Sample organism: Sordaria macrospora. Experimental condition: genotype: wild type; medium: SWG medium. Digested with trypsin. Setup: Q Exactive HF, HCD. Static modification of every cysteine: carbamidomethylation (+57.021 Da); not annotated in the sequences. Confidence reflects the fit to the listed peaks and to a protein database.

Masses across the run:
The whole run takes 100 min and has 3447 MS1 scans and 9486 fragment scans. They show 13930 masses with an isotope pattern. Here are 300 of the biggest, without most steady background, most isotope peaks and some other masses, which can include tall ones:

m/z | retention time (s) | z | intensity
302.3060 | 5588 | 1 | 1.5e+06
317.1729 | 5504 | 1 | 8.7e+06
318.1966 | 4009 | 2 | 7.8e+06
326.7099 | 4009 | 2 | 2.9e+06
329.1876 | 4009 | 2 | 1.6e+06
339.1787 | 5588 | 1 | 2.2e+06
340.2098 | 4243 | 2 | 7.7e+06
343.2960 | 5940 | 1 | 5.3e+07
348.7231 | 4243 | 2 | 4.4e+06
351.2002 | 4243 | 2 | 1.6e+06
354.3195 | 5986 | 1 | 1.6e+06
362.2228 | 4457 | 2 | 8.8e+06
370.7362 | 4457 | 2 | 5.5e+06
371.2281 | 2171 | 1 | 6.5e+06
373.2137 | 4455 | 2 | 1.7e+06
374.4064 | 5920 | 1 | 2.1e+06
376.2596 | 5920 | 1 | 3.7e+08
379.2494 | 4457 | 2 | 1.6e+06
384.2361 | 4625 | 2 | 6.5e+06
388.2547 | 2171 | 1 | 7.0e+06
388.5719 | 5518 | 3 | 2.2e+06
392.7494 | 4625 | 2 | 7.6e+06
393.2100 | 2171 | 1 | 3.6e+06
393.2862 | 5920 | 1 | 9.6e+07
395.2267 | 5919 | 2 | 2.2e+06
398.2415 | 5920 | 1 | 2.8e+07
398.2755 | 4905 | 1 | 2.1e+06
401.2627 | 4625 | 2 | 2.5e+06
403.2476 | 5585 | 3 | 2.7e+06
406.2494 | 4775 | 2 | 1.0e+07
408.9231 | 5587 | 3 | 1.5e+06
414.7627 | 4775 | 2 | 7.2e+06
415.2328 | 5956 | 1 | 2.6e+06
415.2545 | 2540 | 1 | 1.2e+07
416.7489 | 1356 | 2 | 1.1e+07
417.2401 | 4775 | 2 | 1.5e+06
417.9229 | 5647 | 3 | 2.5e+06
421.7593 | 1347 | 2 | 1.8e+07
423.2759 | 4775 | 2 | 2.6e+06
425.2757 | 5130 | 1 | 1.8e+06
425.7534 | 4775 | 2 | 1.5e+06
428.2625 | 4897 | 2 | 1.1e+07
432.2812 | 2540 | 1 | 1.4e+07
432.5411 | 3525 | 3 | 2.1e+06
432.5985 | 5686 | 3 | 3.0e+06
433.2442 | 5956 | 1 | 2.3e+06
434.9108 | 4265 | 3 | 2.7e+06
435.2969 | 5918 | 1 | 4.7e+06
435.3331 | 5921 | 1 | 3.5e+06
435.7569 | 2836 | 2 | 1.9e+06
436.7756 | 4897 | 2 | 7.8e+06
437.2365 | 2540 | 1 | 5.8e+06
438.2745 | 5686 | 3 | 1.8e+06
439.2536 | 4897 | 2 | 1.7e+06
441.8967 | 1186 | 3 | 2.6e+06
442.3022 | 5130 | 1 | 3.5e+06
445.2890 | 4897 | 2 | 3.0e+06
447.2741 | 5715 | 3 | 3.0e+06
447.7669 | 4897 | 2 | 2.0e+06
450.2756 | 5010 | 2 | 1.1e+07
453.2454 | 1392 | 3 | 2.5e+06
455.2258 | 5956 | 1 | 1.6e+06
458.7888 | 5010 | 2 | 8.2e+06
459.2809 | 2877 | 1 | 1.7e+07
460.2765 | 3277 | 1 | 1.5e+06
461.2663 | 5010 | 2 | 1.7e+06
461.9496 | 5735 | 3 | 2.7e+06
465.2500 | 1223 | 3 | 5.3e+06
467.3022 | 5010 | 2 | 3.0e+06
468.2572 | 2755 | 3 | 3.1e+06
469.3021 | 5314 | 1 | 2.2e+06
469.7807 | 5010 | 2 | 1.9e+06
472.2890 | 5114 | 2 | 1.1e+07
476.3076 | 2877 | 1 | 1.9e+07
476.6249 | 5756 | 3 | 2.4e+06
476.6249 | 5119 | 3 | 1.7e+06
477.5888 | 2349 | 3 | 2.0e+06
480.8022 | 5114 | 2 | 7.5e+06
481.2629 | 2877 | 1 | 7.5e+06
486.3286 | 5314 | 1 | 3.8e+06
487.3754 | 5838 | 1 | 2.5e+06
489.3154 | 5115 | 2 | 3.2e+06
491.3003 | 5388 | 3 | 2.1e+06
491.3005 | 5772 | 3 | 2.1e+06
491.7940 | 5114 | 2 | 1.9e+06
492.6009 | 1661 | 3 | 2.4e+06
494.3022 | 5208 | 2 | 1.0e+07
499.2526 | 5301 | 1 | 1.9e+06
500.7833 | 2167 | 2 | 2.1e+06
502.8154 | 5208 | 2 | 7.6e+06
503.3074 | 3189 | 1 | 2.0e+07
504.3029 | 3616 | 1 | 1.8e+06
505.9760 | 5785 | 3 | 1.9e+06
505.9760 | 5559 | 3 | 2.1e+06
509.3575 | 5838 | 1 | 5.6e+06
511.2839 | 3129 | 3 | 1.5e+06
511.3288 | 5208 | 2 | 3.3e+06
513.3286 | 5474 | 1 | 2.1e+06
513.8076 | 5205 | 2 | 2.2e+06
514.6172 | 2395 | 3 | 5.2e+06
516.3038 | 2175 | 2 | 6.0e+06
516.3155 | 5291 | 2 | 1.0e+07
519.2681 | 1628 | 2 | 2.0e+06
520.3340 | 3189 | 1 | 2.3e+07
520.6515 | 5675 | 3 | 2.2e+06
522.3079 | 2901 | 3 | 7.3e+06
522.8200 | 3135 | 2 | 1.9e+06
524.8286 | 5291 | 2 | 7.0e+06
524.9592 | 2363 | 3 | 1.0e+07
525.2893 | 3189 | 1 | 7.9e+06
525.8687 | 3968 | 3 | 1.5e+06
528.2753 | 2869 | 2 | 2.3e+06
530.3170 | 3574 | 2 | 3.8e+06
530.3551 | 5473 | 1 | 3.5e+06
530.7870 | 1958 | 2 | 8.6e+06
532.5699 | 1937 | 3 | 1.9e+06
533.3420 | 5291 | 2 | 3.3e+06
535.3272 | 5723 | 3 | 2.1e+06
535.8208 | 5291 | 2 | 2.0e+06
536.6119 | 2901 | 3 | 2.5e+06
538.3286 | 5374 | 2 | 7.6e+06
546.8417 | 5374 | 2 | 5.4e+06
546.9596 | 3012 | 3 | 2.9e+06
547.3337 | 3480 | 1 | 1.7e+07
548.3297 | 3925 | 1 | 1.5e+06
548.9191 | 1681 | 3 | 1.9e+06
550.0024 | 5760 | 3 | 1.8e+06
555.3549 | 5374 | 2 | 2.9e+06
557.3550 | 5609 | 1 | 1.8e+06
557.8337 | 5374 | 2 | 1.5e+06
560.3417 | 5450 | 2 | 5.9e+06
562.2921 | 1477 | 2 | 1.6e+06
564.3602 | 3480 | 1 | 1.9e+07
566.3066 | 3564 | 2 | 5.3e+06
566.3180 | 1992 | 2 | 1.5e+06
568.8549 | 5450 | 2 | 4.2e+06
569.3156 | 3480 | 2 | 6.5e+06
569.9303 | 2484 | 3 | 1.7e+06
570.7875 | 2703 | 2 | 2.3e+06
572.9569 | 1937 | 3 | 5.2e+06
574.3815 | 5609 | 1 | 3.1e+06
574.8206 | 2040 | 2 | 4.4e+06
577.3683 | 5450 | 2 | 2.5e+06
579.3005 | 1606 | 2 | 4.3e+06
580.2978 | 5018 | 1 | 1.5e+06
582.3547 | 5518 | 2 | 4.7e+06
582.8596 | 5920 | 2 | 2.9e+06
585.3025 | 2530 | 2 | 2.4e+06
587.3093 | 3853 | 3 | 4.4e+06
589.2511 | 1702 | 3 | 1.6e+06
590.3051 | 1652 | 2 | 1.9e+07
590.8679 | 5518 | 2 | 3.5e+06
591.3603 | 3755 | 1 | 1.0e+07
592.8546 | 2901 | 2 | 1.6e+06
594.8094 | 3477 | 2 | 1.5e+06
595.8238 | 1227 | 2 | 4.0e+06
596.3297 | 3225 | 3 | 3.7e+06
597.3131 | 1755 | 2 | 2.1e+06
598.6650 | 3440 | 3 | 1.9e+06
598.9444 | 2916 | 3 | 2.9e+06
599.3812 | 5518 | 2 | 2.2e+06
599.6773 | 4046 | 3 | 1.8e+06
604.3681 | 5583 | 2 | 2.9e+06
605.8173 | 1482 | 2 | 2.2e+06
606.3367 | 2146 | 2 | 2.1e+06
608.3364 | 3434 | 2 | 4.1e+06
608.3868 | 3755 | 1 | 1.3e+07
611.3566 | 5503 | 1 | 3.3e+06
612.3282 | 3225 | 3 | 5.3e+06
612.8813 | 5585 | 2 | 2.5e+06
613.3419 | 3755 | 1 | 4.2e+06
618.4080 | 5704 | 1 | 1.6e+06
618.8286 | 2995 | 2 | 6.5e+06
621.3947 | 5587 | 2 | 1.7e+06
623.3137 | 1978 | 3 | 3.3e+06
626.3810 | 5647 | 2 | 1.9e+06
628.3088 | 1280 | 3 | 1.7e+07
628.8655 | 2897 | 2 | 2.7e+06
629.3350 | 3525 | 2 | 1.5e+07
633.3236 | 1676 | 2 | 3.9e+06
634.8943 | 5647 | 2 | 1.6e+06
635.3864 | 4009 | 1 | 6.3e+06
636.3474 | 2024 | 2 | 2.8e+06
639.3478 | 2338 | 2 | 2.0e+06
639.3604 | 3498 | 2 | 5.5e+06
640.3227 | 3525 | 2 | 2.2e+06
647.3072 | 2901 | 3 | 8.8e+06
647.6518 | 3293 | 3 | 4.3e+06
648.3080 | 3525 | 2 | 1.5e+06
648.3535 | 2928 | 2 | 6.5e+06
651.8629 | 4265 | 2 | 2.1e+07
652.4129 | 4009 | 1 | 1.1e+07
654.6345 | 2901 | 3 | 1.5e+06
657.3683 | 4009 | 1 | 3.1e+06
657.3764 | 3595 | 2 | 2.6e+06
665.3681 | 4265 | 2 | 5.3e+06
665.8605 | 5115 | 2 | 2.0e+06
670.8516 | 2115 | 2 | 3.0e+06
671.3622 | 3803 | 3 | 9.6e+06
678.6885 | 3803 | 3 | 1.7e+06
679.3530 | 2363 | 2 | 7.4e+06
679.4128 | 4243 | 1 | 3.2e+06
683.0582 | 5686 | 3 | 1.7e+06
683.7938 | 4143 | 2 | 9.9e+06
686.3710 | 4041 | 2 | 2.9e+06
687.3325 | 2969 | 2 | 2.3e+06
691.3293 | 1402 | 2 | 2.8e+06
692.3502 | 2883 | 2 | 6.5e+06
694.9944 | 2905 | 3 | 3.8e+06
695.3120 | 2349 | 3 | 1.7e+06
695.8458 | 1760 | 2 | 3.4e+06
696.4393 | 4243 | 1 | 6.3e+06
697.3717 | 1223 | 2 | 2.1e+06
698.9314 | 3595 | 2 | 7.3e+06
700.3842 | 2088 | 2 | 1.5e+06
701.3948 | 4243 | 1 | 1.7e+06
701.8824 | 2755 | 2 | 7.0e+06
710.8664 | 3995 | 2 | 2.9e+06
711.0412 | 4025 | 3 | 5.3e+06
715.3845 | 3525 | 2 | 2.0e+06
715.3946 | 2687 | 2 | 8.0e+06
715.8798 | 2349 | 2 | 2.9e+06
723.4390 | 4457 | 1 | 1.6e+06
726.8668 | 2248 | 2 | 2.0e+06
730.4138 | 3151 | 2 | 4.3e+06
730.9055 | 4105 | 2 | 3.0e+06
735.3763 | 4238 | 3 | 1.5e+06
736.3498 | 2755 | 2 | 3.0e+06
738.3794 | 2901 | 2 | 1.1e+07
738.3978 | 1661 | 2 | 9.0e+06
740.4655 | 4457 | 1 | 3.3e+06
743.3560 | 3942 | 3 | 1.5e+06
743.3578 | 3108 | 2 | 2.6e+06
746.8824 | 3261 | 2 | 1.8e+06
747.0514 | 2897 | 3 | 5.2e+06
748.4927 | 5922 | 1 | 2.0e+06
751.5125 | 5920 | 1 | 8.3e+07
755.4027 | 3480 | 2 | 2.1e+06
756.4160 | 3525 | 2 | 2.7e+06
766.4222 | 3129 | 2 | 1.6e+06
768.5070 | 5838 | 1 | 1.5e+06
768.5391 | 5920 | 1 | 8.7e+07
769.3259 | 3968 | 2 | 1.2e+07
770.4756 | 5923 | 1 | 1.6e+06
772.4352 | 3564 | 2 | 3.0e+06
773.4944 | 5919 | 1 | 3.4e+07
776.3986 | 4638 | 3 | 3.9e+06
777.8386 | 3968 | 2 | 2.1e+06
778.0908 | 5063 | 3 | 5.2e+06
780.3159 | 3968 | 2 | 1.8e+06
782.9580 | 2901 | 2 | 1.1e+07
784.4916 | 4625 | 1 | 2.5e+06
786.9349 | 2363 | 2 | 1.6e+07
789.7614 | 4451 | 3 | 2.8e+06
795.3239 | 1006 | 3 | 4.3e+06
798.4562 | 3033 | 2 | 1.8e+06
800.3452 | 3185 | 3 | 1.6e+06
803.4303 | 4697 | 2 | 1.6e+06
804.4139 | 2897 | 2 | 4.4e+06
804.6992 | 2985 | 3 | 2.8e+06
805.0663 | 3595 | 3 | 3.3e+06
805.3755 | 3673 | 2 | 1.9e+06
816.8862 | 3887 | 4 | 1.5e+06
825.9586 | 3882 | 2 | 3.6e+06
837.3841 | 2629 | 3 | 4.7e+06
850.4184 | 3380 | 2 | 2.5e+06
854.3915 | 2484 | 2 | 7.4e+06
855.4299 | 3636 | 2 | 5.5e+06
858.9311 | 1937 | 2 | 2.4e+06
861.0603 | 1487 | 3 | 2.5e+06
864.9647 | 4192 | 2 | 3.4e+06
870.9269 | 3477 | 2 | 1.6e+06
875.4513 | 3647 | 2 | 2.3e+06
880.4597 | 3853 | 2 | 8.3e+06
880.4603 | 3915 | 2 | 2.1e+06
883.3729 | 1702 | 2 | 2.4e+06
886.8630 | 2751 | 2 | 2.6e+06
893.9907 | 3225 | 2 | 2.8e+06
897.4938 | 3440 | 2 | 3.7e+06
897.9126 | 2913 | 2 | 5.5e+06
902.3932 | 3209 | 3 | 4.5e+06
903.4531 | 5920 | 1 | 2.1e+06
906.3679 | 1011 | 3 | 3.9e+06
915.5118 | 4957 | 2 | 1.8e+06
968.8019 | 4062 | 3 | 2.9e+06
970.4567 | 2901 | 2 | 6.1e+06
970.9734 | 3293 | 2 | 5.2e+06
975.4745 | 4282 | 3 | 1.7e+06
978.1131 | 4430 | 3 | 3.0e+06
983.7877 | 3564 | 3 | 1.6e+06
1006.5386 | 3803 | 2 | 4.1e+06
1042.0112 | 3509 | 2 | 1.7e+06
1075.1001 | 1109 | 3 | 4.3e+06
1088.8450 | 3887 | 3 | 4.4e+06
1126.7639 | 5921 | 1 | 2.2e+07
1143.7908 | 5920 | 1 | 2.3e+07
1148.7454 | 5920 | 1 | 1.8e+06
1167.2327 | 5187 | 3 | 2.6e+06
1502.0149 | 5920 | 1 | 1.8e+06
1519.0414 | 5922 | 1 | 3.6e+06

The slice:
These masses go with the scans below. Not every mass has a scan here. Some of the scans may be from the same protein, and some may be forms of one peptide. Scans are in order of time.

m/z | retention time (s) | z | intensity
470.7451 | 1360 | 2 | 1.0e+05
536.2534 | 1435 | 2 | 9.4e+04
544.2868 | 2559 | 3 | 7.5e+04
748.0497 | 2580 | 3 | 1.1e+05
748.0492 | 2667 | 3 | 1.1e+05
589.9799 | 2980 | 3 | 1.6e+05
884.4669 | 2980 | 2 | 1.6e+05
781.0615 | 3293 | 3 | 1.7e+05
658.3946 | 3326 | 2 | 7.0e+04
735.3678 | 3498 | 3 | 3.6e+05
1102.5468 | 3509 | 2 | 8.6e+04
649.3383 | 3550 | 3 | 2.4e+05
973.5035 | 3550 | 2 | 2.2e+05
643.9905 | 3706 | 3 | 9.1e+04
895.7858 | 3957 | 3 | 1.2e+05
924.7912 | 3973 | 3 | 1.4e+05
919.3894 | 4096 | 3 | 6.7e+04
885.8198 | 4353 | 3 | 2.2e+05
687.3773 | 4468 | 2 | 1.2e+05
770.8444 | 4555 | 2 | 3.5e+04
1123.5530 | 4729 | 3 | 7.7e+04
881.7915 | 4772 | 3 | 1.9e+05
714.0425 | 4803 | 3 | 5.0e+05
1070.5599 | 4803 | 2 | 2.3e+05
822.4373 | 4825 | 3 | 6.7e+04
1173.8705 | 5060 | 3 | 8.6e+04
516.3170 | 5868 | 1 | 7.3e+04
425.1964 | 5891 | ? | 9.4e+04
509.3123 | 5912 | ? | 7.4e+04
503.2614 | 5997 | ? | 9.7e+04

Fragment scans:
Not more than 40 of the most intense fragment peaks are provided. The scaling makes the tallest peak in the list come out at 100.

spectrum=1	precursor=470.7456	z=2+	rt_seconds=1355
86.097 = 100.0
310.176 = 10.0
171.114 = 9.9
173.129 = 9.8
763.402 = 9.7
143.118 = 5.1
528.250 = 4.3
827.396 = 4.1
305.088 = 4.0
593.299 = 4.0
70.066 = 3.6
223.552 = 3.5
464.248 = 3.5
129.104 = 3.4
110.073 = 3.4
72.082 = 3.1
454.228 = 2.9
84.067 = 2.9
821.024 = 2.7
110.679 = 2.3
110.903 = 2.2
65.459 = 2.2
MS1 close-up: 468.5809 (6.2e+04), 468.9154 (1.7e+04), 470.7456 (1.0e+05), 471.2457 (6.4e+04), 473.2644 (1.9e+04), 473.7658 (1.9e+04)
Call: IGLEAM(ox)YK [99%]
Source protein: HAD-superfamily hydrolase (SMACR_05609, A0A8S8ZQK8)
Interpreted peaks:
mz,ion
86.097,imm(L/I)
129.104,y1-H2O
143.118,a2
171.114,b2
310.176,y2
464.248,y4-CH4SO
528.250,y4
763.402,y7-CH4SO
827.396,y7

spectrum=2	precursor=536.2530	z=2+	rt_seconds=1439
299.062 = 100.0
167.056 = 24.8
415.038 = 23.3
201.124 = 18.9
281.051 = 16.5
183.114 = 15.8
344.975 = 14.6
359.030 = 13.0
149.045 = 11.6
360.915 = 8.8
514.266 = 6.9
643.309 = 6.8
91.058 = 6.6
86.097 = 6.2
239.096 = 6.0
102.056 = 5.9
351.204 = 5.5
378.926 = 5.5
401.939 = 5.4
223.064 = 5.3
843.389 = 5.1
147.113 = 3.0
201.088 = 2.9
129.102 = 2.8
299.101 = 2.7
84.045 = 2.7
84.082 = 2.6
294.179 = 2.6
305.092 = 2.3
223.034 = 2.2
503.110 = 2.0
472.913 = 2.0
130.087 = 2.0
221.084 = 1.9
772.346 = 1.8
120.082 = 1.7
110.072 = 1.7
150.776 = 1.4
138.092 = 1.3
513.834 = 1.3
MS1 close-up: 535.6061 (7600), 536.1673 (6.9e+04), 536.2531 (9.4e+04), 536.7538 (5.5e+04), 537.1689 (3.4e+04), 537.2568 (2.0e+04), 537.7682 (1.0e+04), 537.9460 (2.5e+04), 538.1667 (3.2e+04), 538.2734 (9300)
Call: EVAEEYGFK [99%]
Source protein: HAD-superfamily hydrolase (SMACR_05609, A0A8S8ZQK8)
Interpreted peaks:
mz,ion
84.045,imm(E-H2O)
84.082,imm(K-NH3)
102.056,a1
120.082,imm(F)
129.102,y1-H2O
130.087,y1-NH3
147.113,y1
201.124,a2
294.179,y2
351.204,y3
514.266,y4
643.309,y5
772.346,y6
843.389,y7

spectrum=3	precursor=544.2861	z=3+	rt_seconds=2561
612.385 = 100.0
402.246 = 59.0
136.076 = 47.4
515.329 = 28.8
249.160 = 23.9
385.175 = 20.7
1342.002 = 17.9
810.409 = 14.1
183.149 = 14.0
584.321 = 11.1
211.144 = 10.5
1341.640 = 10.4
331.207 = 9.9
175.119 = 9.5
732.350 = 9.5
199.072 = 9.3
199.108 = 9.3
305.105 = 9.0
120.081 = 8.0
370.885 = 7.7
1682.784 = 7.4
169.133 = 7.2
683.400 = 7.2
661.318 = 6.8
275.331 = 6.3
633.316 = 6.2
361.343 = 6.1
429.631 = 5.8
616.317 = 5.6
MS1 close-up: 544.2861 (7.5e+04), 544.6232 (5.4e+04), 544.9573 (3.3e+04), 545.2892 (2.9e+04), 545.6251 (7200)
Call: IPTADYAESAPLAVGR [99%]
Source protein: Glucose-methanol-choline oxidoreductase C-terminal domain-containing protein (SMACR_07194, A0A8S8ZTV7)
Interpreted peaks:
mz,ion
136.076,imm(Y)
175.119,y1
183.149,a2
199.108,internal PT
211.144,b2
331.207,y3
402.246,y4
515.329,y5
612.385,y6
661.318,b6
732.350,b7

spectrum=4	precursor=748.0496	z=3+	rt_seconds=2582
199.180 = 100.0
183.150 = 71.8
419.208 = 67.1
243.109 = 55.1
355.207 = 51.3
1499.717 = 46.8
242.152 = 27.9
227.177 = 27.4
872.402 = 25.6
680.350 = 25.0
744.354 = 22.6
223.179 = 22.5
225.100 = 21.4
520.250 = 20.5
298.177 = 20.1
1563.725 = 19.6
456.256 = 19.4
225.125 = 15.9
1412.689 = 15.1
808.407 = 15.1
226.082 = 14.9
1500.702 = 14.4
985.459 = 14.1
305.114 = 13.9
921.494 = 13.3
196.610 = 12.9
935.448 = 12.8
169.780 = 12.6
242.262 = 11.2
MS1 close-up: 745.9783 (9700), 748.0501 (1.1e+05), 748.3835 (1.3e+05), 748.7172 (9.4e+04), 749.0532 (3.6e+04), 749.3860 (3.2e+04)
Call: ILQNPISTDQFIQSHTPM(ox)R [90%]
Source protein: HAD-superfamily hydrolase (SMACR_05609, A0A8S8ZQK8)
Interpreted peaks:
mz,ion
199.180,a2
227.177,b2
298.177,internal PIS
355.207,y3-CH4SO
419.208,y3
456.256,y4-CH4SO
520.250,y4
680.350,y6-CH4SO
744.354,y6
808.407,y7-CH4SO
872.402,y7
921.494,y8-CH4SO
935.448,y16-H2O++
1412.689,y12-CH4SO
1499.717,y13-CH4SO
1563.725,y13

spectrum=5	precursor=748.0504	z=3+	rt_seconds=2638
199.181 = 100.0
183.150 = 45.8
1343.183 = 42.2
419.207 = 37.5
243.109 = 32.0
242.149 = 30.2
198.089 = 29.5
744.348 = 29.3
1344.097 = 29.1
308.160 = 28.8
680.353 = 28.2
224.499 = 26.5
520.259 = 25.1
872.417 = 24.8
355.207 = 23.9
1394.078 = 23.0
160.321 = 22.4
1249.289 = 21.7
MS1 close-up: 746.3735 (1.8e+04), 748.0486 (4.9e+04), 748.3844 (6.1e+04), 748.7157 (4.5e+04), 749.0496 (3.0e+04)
The same precursor as scan 4. The peaks in common include scan 4's y3, y4, y6 and y7.
Call: ILQNPISTDQFIQSHTPM(ox)R [60%]; something unlisted [40%]
Source protein: HAD-superfamily hydrolase (SMACR_05609, A0A8S8ZQK8), if the peptide is right
Interpreted peaks:
mz,ion
199.181,a2
355.207,y3-CH4SO
419.207,y3
520.259,y4
744.348,y6
872.417,y7

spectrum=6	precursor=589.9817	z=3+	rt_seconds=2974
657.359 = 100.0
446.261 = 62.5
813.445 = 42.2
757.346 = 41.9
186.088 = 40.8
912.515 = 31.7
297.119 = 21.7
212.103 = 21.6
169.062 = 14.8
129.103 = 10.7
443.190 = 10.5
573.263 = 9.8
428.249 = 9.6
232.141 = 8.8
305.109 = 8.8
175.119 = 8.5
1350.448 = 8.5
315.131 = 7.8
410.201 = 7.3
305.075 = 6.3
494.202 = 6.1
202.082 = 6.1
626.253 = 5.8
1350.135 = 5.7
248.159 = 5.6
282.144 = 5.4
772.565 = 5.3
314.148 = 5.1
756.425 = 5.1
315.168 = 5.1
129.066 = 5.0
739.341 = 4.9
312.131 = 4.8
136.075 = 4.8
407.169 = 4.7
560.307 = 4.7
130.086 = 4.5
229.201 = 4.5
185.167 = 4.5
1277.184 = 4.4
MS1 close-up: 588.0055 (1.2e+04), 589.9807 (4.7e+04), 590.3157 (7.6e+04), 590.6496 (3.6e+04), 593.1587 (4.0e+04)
Call: (ac)-SGQQSNLVVGVPNPTTK [99%]
Source protein: HAD-superfamily hydrolase (SMACR_05609, A0A8S8ZQK8)
Interpreted peaks:
mz,ion
129.103,y1-H2O
130.086,y1-NH3
169.062,b2-H2O
186.088,internal GQ
202.082,internal SN
212.103,internal PN
248.159,y2
297.119,b3-H2O
314.148,internal GQQ
315.131,b3
315.168,internal SNL
410.201,internal PNPT
428.249,y4-H2O
443.190,b4
446.261,y4
560.307,y5
626.253,b6-H2O
657.359,y6
739.341,b7-H2O
756.425,y7
757.346,b7
813.445,y8
912.515,y9

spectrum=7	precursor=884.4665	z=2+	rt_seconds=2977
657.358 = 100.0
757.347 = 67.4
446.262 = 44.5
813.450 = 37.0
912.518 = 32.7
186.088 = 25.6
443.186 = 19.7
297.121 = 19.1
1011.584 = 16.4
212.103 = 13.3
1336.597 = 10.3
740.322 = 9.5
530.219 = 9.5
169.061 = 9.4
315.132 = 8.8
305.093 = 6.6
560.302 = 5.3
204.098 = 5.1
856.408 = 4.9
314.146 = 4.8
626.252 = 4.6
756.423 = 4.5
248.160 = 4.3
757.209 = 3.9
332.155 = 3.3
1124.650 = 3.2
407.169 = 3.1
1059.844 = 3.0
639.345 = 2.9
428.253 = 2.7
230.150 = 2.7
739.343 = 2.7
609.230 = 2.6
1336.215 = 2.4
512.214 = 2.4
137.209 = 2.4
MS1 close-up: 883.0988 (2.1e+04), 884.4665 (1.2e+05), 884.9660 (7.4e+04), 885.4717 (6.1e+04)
Same neutral mass as scan 6, at another charge and at about the same time. The peaks in common include scan 6's b7, y2, y4, y5, y6, y7, y8 and y9.
Call: (ac)-SGQQSNLVVGVPNPTTK [99%]
Source protein: HAD-superfamily hydrolase (SMACR_05609, A0A8S8ZQK8)
Interpreted peaks:
mz,ion
169.061,b2-H2O
186.088,internal GQ
212.103,internal PN
230.150,y2-H2O
248.160,y2
297.121,b3-H2O
314.146,internal GQQ
315.132,b3
428.253,y4-H2O
443.186,b4
446.262,y4
512.214,b5-H2O
530.219,b5
560.302,y5
626.252,b6-H2O
639.345,y6-H2O
657.358,y6
739.343,b7-H2O
740.322,b7-NH3
756.423,y7
757.347,b7
813.450,y8
856.408,b8
912.518,y9
1011.584,y10
1124.650,y11

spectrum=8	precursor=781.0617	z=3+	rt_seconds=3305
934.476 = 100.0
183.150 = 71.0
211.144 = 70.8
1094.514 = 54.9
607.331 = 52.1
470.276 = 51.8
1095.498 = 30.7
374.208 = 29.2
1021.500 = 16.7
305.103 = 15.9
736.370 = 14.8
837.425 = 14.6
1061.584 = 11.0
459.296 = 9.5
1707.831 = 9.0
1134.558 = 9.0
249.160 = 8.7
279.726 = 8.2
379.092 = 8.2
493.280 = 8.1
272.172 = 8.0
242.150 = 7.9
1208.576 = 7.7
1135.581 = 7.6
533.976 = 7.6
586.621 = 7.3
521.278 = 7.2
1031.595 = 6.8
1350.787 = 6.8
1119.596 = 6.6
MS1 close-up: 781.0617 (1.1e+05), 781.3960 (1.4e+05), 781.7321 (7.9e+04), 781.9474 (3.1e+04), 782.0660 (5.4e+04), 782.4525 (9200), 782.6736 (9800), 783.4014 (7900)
Call: IPIYFSQGDLLCPTEHPTPR [98%]
Source protein: HAD-superfamily hydrolase (SMACR_05609, A0A8S8ZQK8)
Interpreted peaks:
mz,ion
183.150,a2
211.144,b2
272.172,y2
374.208,internal PIY
470.276,y4
521.278,internal PIYF
607.331,y5
736.370,y6
837.425,y7
934.476,y8
1021.500,b9
1094.514,y9
1707.831,y15

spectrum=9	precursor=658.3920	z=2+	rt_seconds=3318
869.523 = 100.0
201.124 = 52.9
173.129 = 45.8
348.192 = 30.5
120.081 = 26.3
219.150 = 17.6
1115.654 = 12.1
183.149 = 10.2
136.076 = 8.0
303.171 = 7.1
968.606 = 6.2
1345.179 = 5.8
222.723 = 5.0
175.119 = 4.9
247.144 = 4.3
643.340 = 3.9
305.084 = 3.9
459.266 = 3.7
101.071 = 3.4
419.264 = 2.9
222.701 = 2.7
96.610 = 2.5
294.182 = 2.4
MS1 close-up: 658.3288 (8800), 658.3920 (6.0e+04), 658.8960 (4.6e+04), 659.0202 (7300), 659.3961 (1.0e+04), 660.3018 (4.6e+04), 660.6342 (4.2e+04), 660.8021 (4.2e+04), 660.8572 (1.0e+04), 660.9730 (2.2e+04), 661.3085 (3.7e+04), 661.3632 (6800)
Call: TVFVPLTVGGGIR [90%]
Source protein: Imidazole glycerol phosphate synthase hisHF (SMACR_06935, A0A8S8ZRT9)
Interpreted peaks:
mz,ion
120.081,imm(F)
173.129,a2
175.119,y1
201.124,b2
219.150,internal VF-CO
247.144,internal VF
348.192,b3
459.266,y5
869.523,y9
1115.654,y11

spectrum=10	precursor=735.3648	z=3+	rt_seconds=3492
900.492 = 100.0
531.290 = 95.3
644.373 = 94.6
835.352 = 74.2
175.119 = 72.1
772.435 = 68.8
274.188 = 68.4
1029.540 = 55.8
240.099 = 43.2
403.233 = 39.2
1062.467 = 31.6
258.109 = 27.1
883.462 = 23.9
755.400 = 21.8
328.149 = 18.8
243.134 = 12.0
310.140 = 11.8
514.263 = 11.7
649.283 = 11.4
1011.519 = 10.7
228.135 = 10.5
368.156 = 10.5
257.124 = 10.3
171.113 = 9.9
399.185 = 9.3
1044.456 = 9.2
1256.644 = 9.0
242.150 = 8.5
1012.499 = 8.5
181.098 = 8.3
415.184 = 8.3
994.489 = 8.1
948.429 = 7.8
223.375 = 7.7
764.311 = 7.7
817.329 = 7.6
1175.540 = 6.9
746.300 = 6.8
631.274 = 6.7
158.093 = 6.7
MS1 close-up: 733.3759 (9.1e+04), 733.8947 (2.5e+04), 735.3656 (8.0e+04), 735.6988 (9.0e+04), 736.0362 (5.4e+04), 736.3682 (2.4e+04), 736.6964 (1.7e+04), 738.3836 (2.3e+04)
Call: APTESYADIGGLEQQIQEVR [99%]
Source protein: 26S proteasome regulatory subunit 4 homolog (SMACR_03926, A0A8S8ZW13)
Interpreted peaks:
mz,ion
158.093,y1-NH3
171.113,internal IG
175.119,y1
228.135,internal IGG
240.099,internal EQ-H2O
242.150,a3
243.134,internal LE
257.124,internal QQ
258.109,internal EQ
274.188,y2
310.140,internal PTE-H2O
328.149,internal PTE
399.185,b4
403.233,y3
415.184,internal PTES
514.263,y4-NH3
531.290,y4
631.274,b6-H2O
644.373,y5
649.283,b6
755.400,y6-NH3
772.435,y6
817.329,b8-H2O
835.352,b8
883.462,y7-NH3
900.492,y7
948.429,b9
1011.519,y8-H2O
1012.499,y8-NH3
1029.540,y8
1044.456,b11-H2O
1062.467,b11
1175.540,b12
1256.644,y11

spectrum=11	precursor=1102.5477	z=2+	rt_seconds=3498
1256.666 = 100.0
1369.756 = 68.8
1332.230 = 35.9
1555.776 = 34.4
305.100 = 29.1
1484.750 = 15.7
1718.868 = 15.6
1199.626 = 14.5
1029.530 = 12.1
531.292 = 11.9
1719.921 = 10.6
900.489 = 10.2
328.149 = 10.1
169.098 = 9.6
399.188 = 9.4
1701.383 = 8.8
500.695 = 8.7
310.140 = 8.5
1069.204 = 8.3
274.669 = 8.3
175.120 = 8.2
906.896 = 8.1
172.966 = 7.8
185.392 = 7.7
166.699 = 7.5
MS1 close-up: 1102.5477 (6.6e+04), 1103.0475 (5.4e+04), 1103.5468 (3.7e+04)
The same neutral mass as scan 10, in a different charge state and at about the same time. The peaks in common include scan 10's b4, y1, y4, y7, y8 and y11.
Call: APTESYADIGGLEQQIQEVR [99%]
Source protein: 26S proteasome regulatory subunit 4 homolog (SMACR_03926, A0A8S8ZW13)
Interpreted peaks:
mz,ion
169.098,b2
175.120,y1
310.140,internal PTE-H2O
328.149,internal PTE
399.188,b4
531.292,y4
900.489,y7
1029.530,y8
1199.626,y10
1256.666,y11
1369.756,y12
1484.750,y13
1718.868,y15

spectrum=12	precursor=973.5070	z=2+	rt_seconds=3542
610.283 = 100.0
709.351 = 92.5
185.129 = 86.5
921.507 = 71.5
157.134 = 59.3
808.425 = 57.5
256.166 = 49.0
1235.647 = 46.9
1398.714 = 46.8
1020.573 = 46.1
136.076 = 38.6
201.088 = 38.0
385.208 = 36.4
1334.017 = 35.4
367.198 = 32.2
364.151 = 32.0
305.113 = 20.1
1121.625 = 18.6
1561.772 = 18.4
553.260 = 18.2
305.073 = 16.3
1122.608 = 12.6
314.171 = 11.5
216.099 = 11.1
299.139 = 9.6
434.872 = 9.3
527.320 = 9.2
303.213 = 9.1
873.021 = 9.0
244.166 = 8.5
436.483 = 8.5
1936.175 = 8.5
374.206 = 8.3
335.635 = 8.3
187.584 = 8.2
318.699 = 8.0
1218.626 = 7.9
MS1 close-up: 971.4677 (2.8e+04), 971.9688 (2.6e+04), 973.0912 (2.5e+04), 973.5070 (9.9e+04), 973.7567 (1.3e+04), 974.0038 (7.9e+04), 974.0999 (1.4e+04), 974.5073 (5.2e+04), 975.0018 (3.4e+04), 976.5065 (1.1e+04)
Call: ALAEYYNTVLVVGGEGYK [90%]
Source protein: HAD-superfamily hydrolase (SMACR_05609, A0A8S8ZQK8)
Interpreted peaks:
mz,ion
136.076,imm(Y)
157.134,a2
185.129,b2
201.088,internal AE
216.099,internal NT
256.166,b3
314.171,internal LAE
364.151,internal AEY
367.198,y3
385.208,b4
553.260,y5
610.283,y6
709.351,y7
808.425,y8
921.507,y9
1020.573,y10
1121.625,y11
1218.626,y12-NH3
1235.647,y12
1398.714,y13
1561.772,y14

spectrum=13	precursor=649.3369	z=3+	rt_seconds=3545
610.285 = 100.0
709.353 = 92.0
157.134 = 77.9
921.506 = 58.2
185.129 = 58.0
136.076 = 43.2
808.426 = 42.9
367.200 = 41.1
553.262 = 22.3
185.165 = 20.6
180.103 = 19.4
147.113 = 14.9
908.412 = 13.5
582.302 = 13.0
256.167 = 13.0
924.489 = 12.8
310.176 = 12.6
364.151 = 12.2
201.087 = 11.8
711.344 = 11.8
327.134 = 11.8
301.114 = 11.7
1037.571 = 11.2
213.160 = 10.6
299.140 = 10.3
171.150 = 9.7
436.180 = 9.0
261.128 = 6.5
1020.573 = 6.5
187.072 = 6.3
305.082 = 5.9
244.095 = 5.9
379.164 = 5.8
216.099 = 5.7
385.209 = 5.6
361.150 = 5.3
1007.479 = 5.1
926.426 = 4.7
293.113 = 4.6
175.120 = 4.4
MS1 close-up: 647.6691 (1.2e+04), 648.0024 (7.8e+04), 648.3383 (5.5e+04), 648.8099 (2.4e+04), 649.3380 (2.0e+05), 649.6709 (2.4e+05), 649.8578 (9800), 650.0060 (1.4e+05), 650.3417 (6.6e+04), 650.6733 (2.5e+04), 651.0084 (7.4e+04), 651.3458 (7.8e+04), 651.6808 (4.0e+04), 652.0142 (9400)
Same neutral mass as scan 12, at another charge and at about the same time. Recurring here: that scan's b4, y3, y5, y6, y7, y8, y9 and y10.
Call: ALAEYYNTVLVVGGEGYK [99%]
Source protein: HAD-superfamily hydrolase (SMACR_05609, A0A8S8ZQK8)
Interpreted peaks:
mz,ion
136.076,imm(Y)
147.113,y1
157.134,a2
185.129,b2
185.165,internal VL-CO
187.072,internal GE
201.087,internal AE
213.160,internal VL
216.099,internal NT
244.095,internal GGE
256.167,b3
293.113,internal EY
299.140,internal YY-CO
301.114,internal GGEG
310.176,y2
327.134,internal YY
361.150,internal YNT-H2O
364.151,internal AEY
367.200,y3
379.164,internal YNT
385.209,b4
553.262,y5
610.285,y6
709.353,y7
711.344,b6
808.426,y8
908.412,b8-H2O
921.506,y9
926.426,b8
1007.479,b9-H2O
1020.573,y10

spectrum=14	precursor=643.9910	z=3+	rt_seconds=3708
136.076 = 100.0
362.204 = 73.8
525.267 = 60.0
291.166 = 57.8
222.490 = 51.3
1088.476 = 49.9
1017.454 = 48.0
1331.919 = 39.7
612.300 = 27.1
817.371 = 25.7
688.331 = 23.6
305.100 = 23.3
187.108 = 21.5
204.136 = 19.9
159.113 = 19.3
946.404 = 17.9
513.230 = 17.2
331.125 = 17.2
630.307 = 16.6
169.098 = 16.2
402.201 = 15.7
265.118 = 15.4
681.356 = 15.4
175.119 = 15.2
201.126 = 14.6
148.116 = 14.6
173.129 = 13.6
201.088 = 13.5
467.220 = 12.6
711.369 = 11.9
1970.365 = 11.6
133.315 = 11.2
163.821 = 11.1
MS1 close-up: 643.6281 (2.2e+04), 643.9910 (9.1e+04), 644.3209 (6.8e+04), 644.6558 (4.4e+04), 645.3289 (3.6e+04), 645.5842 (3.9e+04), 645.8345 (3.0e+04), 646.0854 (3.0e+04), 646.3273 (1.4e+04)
Call: VSIGSDAVIAAEEYYASGK [99%]
Source protein: Imidazole glycerol phosphate synthase hisHF (SMACR_06935, A0A8S8ZRT9)
Interpreted peaks:
mz,ion
136.076,imm(Y)
159.113,a2
169.098,b2-H2O
187.108,b2
201.088,internal AE
204.136,y2
291.166,y3
331.125,internal GSDA
362.204,y4
525.267,y5
612.300,b7-H2O
630.307,b7
688.331,y6
711.369,b8-H2O
817.371,y7
946.404,y8
1017.454,y9
1088.476,y10

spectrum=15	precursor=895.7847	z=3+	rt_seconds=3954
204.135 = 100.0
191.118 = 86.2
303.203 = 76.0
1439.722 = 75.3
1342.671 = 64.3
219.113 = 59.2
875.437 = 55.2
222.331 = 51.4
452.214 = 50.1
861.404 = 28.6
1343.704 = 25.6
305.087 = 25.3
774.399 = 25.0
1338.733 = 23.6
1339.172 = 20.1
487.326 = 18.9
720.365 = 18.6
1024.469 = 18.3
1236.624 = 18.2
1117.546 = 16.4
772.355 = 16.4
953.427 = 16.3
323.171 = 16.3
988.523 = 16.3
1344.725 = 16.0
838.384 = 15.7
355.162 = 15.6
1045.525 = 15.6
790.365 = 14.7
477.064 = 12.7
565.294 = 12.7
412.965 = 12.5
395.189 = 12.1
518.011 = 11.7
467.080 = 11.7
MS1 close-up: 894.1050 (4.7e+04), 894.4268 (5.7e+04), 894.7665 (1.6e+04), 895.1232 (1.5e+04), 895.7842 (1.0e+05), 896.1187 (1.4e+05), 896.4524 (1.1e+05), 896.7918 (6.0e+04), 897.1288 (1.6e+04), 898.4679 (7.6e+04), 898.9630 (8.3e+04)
Call: AFLDGSGAAALASNPPQEITGDDALVGK [90%]
Source protein: Imidazole glycerol phosphate synthase hisHF (SMACR_06935, A0A8S8ZRT9)
Interpreted peaks:
mz,ion
191.118,a2
204.135,y2
219.113,b2
303.203,y3
323.171,internal PPQ
452.214,internal PPQE
487.326,y5
565.294,internal PPQEI
720.365,y14++
772.355,b9-H2O
774.399,y8
790.365,b9
861.404,b10
875.437,y9
988.523,y10
1045.525,b12
1117.546,y11
1342.671,y13
1439.722,y14

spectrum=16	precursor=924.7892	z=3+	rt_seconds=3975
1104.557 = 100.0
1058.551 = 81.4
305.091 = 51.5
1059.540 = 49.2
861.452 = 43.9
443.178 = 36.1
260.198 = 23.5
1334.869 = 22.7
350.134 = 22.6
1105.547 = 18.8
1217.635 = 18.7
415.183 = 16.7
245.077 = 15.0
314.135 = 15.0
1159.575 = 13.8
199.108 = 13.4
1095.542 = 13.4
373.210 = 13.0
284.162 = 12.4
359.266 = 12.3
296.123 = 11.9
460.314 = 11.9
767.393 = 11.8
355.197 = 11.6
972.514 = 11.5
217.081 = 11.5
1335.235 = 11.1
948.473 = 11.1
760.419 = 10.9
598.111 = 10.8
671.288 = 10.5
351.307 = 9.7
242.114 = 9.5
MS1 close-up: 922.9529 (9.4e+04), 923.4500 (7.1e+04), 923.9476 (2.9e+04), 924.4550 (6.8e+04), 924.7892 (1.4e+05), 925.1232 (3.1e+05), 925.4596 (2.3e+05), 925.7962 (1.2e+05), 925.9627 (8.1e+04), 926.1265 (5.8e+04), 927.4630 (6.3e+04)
Call: LTSAIDTTYFPTDEIDQTDNATVLK [90%]
Source protein: non-specific serine/threonine protein kinase (SMACR_00830, A0A8S8ZYZ7)
Interpreted peaks:
mz,ion
260.198,y2
284.162,b3-H2O
296.123,internal PTD-H2O
314.135,internal PTD
355.197,b4-H2O
359.266,y3
373.210,b4
443.178,internal PTDE
460.314,y4
671.288,internal PTDEID
760.419,y7
948.473,b9-H2O
972.514,y9-NH3
1095.542,b10-H2O
1104.557,y10
1217.635,y11

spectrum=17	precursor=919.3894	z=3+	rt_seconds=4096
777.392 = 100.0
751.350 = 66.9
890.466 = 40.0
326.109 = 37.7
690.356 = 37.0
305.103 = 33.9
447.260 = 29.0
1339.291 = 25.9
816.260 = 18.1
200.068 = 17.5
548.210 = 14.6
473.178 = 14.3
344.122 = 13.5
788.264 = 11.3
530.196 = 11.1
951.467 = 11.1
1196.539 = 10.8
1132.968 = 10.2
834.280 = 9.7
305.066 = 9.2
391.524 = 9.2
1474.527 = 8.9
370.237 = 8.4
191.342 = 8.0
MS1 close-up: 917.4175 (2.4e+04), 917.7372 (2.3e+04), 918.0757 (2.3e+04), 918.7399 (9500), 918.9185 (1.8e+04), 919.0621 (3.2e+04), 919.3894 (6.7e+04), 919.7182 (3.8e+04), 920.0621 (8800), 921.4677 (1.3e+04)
Call: not identified

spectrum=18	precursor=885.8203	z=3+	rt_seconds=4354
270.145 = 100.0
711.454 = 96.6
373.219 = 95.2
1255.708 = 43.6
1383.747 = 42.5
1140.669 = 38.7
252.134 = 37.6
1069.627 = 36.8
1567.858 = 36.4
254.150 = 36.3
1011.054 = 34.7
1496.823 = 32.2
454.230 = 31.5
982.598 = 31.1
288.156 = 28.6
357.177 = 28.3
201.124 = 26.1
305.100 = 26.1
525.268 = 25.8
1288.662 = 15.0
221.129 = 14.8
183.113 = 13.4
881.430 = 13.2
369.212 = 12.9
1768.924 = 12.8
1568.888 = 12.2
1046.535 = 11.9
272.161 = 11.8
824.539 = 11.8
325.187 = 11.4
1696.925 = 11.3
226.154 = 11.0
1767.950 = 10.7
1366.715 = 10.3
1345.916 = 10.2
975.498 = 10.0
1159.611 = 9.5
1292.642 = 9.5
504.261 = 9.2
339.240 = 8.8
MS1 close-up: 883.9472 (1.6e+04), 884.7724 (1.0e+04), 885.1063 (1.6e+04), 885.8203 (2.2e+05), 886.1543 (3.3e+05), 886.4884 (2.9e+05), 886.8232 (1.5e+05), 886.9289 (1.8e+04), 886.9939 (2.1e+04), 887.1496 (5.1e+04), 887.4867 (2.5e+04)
Call: LSSVTFPGVAEALQDASGTLPLKPTR [99%]
Source protein: HAD-superfamily hydrolase (SMACR_05609, A0A8S8ZQK8)
Interpreted peaks:
mz,ion
183.113,b2-H2O
201.124,b2
226.154,internal KP
254.150,internal PGV
270.145,b3-H2O
288.156,b3
325.187,internal PGVA
339.240,internal PLK
357.177,internal LQD
369.212,b4-H2O
373.219,y3
454.230,internal PGVAE
525.268,internal PGVAEA
711.454,y6
824.539,y7
982.598,y9
1011.054,y20++
1069.627,y10
1140.669,y11
1159.611,b12
1255.708,y12
1366.715,y13-NH3
1383.747,y13
1496.823,y14
1567.858,y15
1696.925,y16
1767.950,y17
Probable co-eluting peptide: GLTLVEIADGVTVDEIK/2 at m/z 886.49, with b3 272.161, y9 975.498, y10 1046.535, y12 1288.662

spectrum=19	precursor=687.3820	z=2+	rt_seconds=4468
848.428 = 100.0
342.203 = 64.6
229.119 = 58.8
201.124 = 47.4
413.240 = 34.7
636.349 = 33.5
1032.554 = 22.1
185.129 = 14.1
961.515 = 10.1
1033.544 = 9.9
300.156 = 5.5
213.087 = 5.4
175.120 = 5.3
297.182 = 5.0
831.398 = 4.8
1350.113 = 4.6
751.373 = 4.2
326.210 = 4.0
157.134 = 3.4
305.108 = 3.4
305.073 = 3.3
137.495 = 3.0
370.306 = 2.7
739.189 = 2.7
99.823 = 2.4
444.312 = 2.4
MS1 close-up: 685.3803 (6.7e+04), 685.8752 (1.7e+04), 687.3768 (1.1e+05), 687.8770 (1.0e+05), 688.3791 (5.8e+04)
Call: DIIAIPDLNSFR [90%]
Source protein: Glutamine synthetase (SMACR_05987, A0A8S8ZW67)
Interpreted peaks:
mz,ion
157.134,internal IA-CO
175.120,y1
185.129,internal IA
201.124,a2
213.087,internal PD
229.119,b2
342.203,b3
413.240,b4
636.349,y5
751.373,y6
831.398,y7-NH3
848.428,y7
961.515,y8
1032.554,y9

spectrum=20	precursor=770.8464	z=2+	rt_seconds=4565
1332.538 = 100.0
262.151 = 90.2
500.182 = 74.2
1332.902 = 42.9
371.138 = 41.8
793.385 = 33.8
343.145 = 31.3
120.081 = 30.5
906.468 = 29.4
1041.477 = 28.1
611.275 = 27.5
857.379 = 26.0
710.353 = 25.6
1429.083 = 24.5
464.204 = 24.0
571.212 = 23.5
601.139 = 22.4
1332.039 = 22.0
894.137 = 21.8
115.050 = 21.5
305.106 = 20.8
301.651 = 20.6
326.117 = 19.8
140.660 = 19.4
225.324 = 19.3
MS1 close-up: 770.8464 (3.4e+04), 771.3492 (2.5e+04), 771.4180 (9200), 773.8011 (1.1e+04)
Call: CN(-nh3)IEAIM(ox)VFSDSR [75%]; something unlisted [25%]
Source protein: HAD-superfamily hydrolase (SMACR_05609, A0A8S8ZQK8), if the peptide is right
Interpreted peaks:
mz,ion
120.081,imm(F)
262.151,y2
343.145,a3
371.138,b3
464.204,y4
500.182,b4
571.212,b5
611.275,y5
710.353,y6
793.385,y7-CH4SO
857.379,y7
906.468,y8-CH4SO

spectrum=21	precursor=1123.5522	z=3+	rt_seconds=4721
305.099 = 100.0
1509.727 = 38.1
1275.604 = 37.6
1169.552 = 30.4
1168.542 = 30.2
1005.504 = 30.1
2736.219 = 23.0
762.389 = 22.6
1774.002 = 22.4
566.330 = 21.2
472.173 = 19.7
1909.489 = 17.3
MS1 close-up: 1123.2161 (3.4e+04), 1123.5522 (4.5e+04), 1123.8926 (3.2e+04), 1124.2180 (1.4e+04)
Call: IPQNIYM(ox)IGDNPASDIVGGNLYGWNTCLVR with an M+2 precursor [60%]; something unlisted [40%]
Source protein: HAD-superfamily hydrolase (SMACR_05609, A0A8S8ZQK8), if the peptide is right
Interpreted peaks:
mz,ion
566.330,b5
762.389,y6
1005.504,y8
1168.542,y9
1169.552,y9 isotope
1275.604,b11
1509.727,y13

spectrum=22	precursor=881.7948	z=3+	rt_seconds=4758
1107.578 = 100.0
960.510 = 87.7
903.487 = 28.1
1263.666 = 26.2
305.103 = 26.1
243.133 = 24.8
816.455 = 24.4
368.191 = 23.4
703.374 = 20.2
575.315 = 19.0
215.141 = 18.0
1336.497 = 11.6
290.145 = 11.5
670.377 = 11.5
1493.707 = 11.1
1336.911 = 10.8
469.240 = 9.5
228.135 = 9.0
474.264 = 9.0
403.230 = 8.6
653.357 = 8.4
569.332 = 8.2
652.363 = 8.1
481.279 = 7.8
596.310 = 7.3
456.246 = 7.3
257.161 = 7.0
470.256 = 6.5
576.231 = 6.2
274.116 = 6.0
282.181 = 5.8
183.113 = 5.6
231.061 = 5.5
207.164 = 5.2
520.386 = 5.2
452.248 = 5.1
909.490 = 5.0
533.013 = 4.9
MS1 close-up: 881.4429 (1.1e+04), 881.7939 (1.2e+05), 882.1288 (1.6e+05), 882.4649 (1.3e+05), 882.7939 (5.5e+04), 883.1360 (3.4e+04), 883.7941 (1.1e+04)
Call: ELLNVTPAAQIDDGVFGSLQTAIDR [99%]
Source protein: Glucose-methanol-choline oxidoreductase C-terminal domain-containing protein (SMACR_07194, A0A8S8ZTV7)
Interpreted peaks:
mz,ion
215.141,a2
228.135,internal LN
231.061,internal DD
243.133,b2
290.145,y2
368.191,internal PAAQ
403.230,y3
452.248,y8++
470.256,b4
474.264,y4
481.279,internal PAAQI
569.332,b5
575.315,y5
652.363,b6-H2O
670.377,b6
703.374,y6
816.455,y7
903.487,y8
960.510,y9
1107.578,y10
1263.666,y12

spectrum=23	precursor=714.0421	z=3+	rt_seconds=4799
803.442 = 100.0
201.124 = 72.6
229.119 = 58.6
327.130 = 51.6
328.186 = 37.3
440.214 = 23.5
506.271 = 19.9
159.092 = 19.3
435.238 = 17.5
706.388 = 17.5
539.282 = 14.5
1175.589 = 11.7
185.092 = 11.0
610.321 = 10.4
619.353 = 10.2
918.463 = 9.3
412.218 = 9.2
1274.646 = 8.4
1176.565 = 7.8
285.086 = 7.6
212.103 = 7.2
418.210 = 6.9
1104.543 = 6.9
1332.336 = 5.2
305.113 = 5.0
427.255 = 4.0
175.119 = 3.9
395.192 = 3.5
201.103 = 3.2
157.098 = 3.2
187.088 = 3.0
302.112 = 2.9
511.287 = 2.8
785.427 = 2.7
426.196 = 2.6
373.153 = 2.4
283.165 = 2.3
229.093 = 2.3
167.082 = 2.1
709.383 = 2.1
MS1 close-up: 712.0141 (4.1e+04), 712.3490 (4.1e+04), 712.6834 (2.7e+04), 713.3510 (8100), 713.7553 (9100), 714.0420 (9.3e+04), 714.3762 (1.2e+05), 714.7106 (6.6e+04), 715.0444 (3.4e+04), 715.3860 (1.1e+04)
Call: DIVVPNDIVAWDPSIAPYR [99%]
Source protein: HAD-superfamily hydrolase (SMACR_05609, A0A8S8ZQK8)
Interpreted peaks:
mz,ion
157.098,internal PS-CO
159.092,imm(W)
167.082,internal PS-H2O
175.119,y1
185.092,internal PS
201.124,a2
212.103,internal PN
229.119,b2
302.112,internal WD
327.130,internal PND
328.186,b3
373.153,internal AWD
418.210,y3-NH3
426.196,internal VPND
427.255,b4
435.238,y3
440.214,internal PNDI
506.271,y4
539.282,internal PNDIV
610.321,internal PNDIVA
619.353,y5
706.388,y6
785.427,y7-H2O
803.442,y7
918.463,y8
1104.543,y9
1175.589,y10
1274.646,y11

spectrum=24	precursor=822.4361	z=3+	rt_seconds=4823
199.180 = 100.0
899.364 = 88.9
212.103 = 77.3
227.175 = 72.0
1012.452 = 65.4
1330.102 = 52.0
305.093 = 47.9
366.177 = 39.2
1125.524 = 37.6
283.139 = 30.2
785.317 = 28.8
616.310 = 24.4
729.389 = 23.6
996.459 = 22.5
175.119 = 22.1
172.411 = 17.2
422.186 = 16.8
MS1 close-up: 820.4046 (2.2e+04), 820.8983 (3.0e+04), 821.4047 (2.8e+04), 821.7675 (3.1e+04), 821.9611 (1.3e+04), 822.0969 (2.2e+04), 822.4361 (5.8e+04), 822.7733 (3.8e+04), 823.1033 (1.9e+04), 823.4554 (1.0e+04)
Call: IILCTGAIPNATLLLNSFESCR with an M+2 precursor [85%]; something unlisted [15%]
Source protein: Glucose-methanol-choline oxidoreductase C-terminal domain-containing protein (SMACR_07194, A0A8S8ZTV7)
Interpreted peaks:
mz,ion
175.119,y1
199.180,a2
212.103,internal PN
227.175,b2
283.139,internal PNA
422.186,y3
729.389,b7
785.317,y6
899.364,y7
1012.452,y8
1125.524,y9

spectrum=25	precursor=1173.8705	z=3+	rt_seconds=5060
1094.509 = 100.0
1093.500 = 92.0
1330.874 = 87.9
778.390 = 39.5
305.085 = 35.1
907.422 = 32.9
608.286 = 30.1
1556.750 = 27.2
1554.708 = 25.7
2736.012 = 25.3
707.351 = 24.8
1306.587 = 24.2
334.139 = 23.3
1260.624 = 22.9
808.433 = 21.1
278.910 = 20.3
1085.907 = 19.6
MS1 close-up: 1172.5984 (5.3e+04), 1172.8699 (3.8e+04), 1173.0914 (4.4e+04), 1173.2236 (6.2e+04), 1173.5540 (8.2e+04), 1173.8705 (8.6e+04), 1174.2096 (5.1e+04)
Call: TGVFQGGENDEENPANFGVFTNVWEAVTTACR with an M+3 precursor [45%]; something unlisted [55%]
Source protein: HAD-superfamily hydrolase (SMACR_05609, A0A8S8ZQK8), if the peptide is right
Interpreted peaks:
mz,ion
608.286,y5
707.351,y6
778.390,y7
907.422,y8
1093.500,y9
1094.509,y9 isotope
1554.708,y13

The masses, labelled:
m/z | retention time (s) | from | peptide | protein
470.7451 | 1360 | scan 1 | IGLEAM(ox)YK | HAD-superfamily hydrolase (A0A8S8ZQK8)
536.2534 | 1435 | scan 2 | EVAEEYGFK | HAD-superfamily hydrolase (A0A8S8ZQK8)
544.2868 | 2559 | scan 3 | IPTADYAESAPLAVGR | Glucose-methanol-choline oxidoreductase C-terminal domain-containing protein (A0A8S8ZTV7)
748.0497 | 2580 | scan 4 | ILQNPISTDQFIQSHTPM(ox)R | HAD-superfamily hydrolase (A0A8S8ZQK8)
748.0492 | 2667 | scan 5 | ILQNPISTDQFIQSHTPM(ox)R (uncertain) | HAD-superfamily hydrolase (A0A8S8ZQK8), if the peptide is right
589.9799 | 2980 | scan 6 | (ac)-SGQQSNLVVGVPNPTTK | HAD-superfamily hydrolase (A0A8S8ZQK8)
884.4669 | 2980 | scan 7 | (ac)-SGQQSNLVVGVPNPTTK | HAD-superfamily hydrolase (A0A8S8ZQK8)
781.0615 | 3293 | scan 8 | IPIYFSQGDLLCPTEHPTPR | HAD-superfamily hydrolase (A0A8S8ZQK8)
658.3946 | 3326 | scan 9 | TVFVPLTVGGGIR | Imidazole glycerol phosphate synthase hisHF (A0A8S8ZRT9)
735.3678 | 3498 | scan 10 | APTESYADIGGLEQQIQEVR | 26S proteasome regulatory subunit 4 homolog (A0A8S8ZW13)
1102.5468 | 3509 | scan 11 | APTESYADIGGLEQQIQEVR | 26S proteasome regulatory subunit 4 homolog (A0A8S8ZW13)
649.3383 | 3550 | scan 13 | ALAEYYNTVLVVGGEGYK | HAD-superfamily hydrolase (A0A8S8ZQK8)
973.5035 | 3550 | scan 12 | ALAEYYNTVLVVGGEGYK | HAD-superfamily hydrolase (A0A8S8ZQK8)
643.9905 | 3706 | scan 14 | VSIGSDAVIAAEEYYASGK | Imidazole glycerol phosphate synthase hisHF (A0A8S8ZRT9)
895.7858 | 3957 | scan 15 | AFLDGSGAAALASNPPQEITGDDALVGK | Imidazole glycerol phosphate synthase hisHF (A0A8S8ZRT9)
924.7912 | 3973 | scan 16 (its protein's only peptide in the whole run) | LTSAIDTTYFPTDEIDQTDNATVLK | non-specific serine/threonine protein kinase (A0A8S8ZYZ7) (rests on one peptide)
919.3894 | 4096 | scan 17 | not assigned | -
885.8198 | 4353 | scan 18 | LSSVTFPGVAEALQDASGTLPLKPTR | HAD-superfamily hydrolase (A0A8S8ZQK8)
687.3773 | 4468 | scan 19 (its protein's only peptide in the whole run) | DIIAIPDLNSFR | Glutamine synthetase (A0A8S8ZW67) (rests on one peptide)
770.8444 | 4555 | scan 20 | CN(-nh3)IEAIM(ox)VFSDSR (uncertain) | HAD-superfamily hydrolase (A0A8S8ZQK8), if the peptide is right
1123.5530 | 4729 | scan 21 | IPQNIYM(ox)IGDNPASDIVGGNLYGWNTCLVR with an M+2 precursor (uncertain) | HAD-superfamily hydrolase (A0A8S8ZQK8), if the peptide is right
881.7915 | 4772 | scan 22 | ELLNVTPAAQIDDGVFGSLQTAIDR | Glucose-methanol-choline oxidoreductase C-terminal domain-containing protein (A0A8S8ZTV7)
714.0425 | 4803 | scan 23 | DIVVPNDIVAWDPSIAPYR | HAD-superfamily hydrolase (A0A8S8ZQK8)
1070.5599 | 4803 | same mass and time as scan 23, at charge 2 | DIVVPNDIVAWDPSIAPYR | HAD-superfamily hydrolase (A0A8S8ZQK8)
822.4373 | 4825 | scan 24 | IILCTGAIPNATLLLNSFESCR with an M+2 precursor | Glucose-methanol-choline oxidoreductase C-terminal domain-containing protein (A0A8S8ZTV7)
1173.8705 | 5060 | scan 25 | TGVFQGGENDEENPANFGVFTNVWEAVTTACR with an M+3 precursor (only a guess) | HAD-superfamily hydrolase (A0A8S8ZQK8), if the peptide is right
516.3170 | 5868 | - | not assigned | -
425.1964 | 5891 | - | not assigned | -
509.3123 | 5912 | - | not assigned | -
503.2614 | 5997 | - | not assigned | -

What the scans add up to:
- Scans 1, 2, 4, 6, 7, 8, 12, 13, 18 and 23: 8 peptides of HAD-superfamily hydrolase (SMACR_05609, A0A8S8ZQK8). These scans cover residues 2-18, 135-160, 241-277, 280-307, 369-388 and 396-403 of its 530 residues. Scans 5, 20, 21 and 25 may belong here too.
- Scans 3, 22 and 24: 3 peptides of Glucose-methanol-choline oxidoreductase C-terminal domain-containing protein (SMACR_07194, A0A8S8ZTV7). These scans cover residues 199-223, 232-247 and 323-344 of its 605 residues.
- Scans 9, 14 and 15: 3 peptides of Imidazole glycerol phosphate synthase hisHF (SMACR_06935, A0A8S8ZRT9). These scans cover residues 203-230, 319-331 and 358-376 of its 551 residues.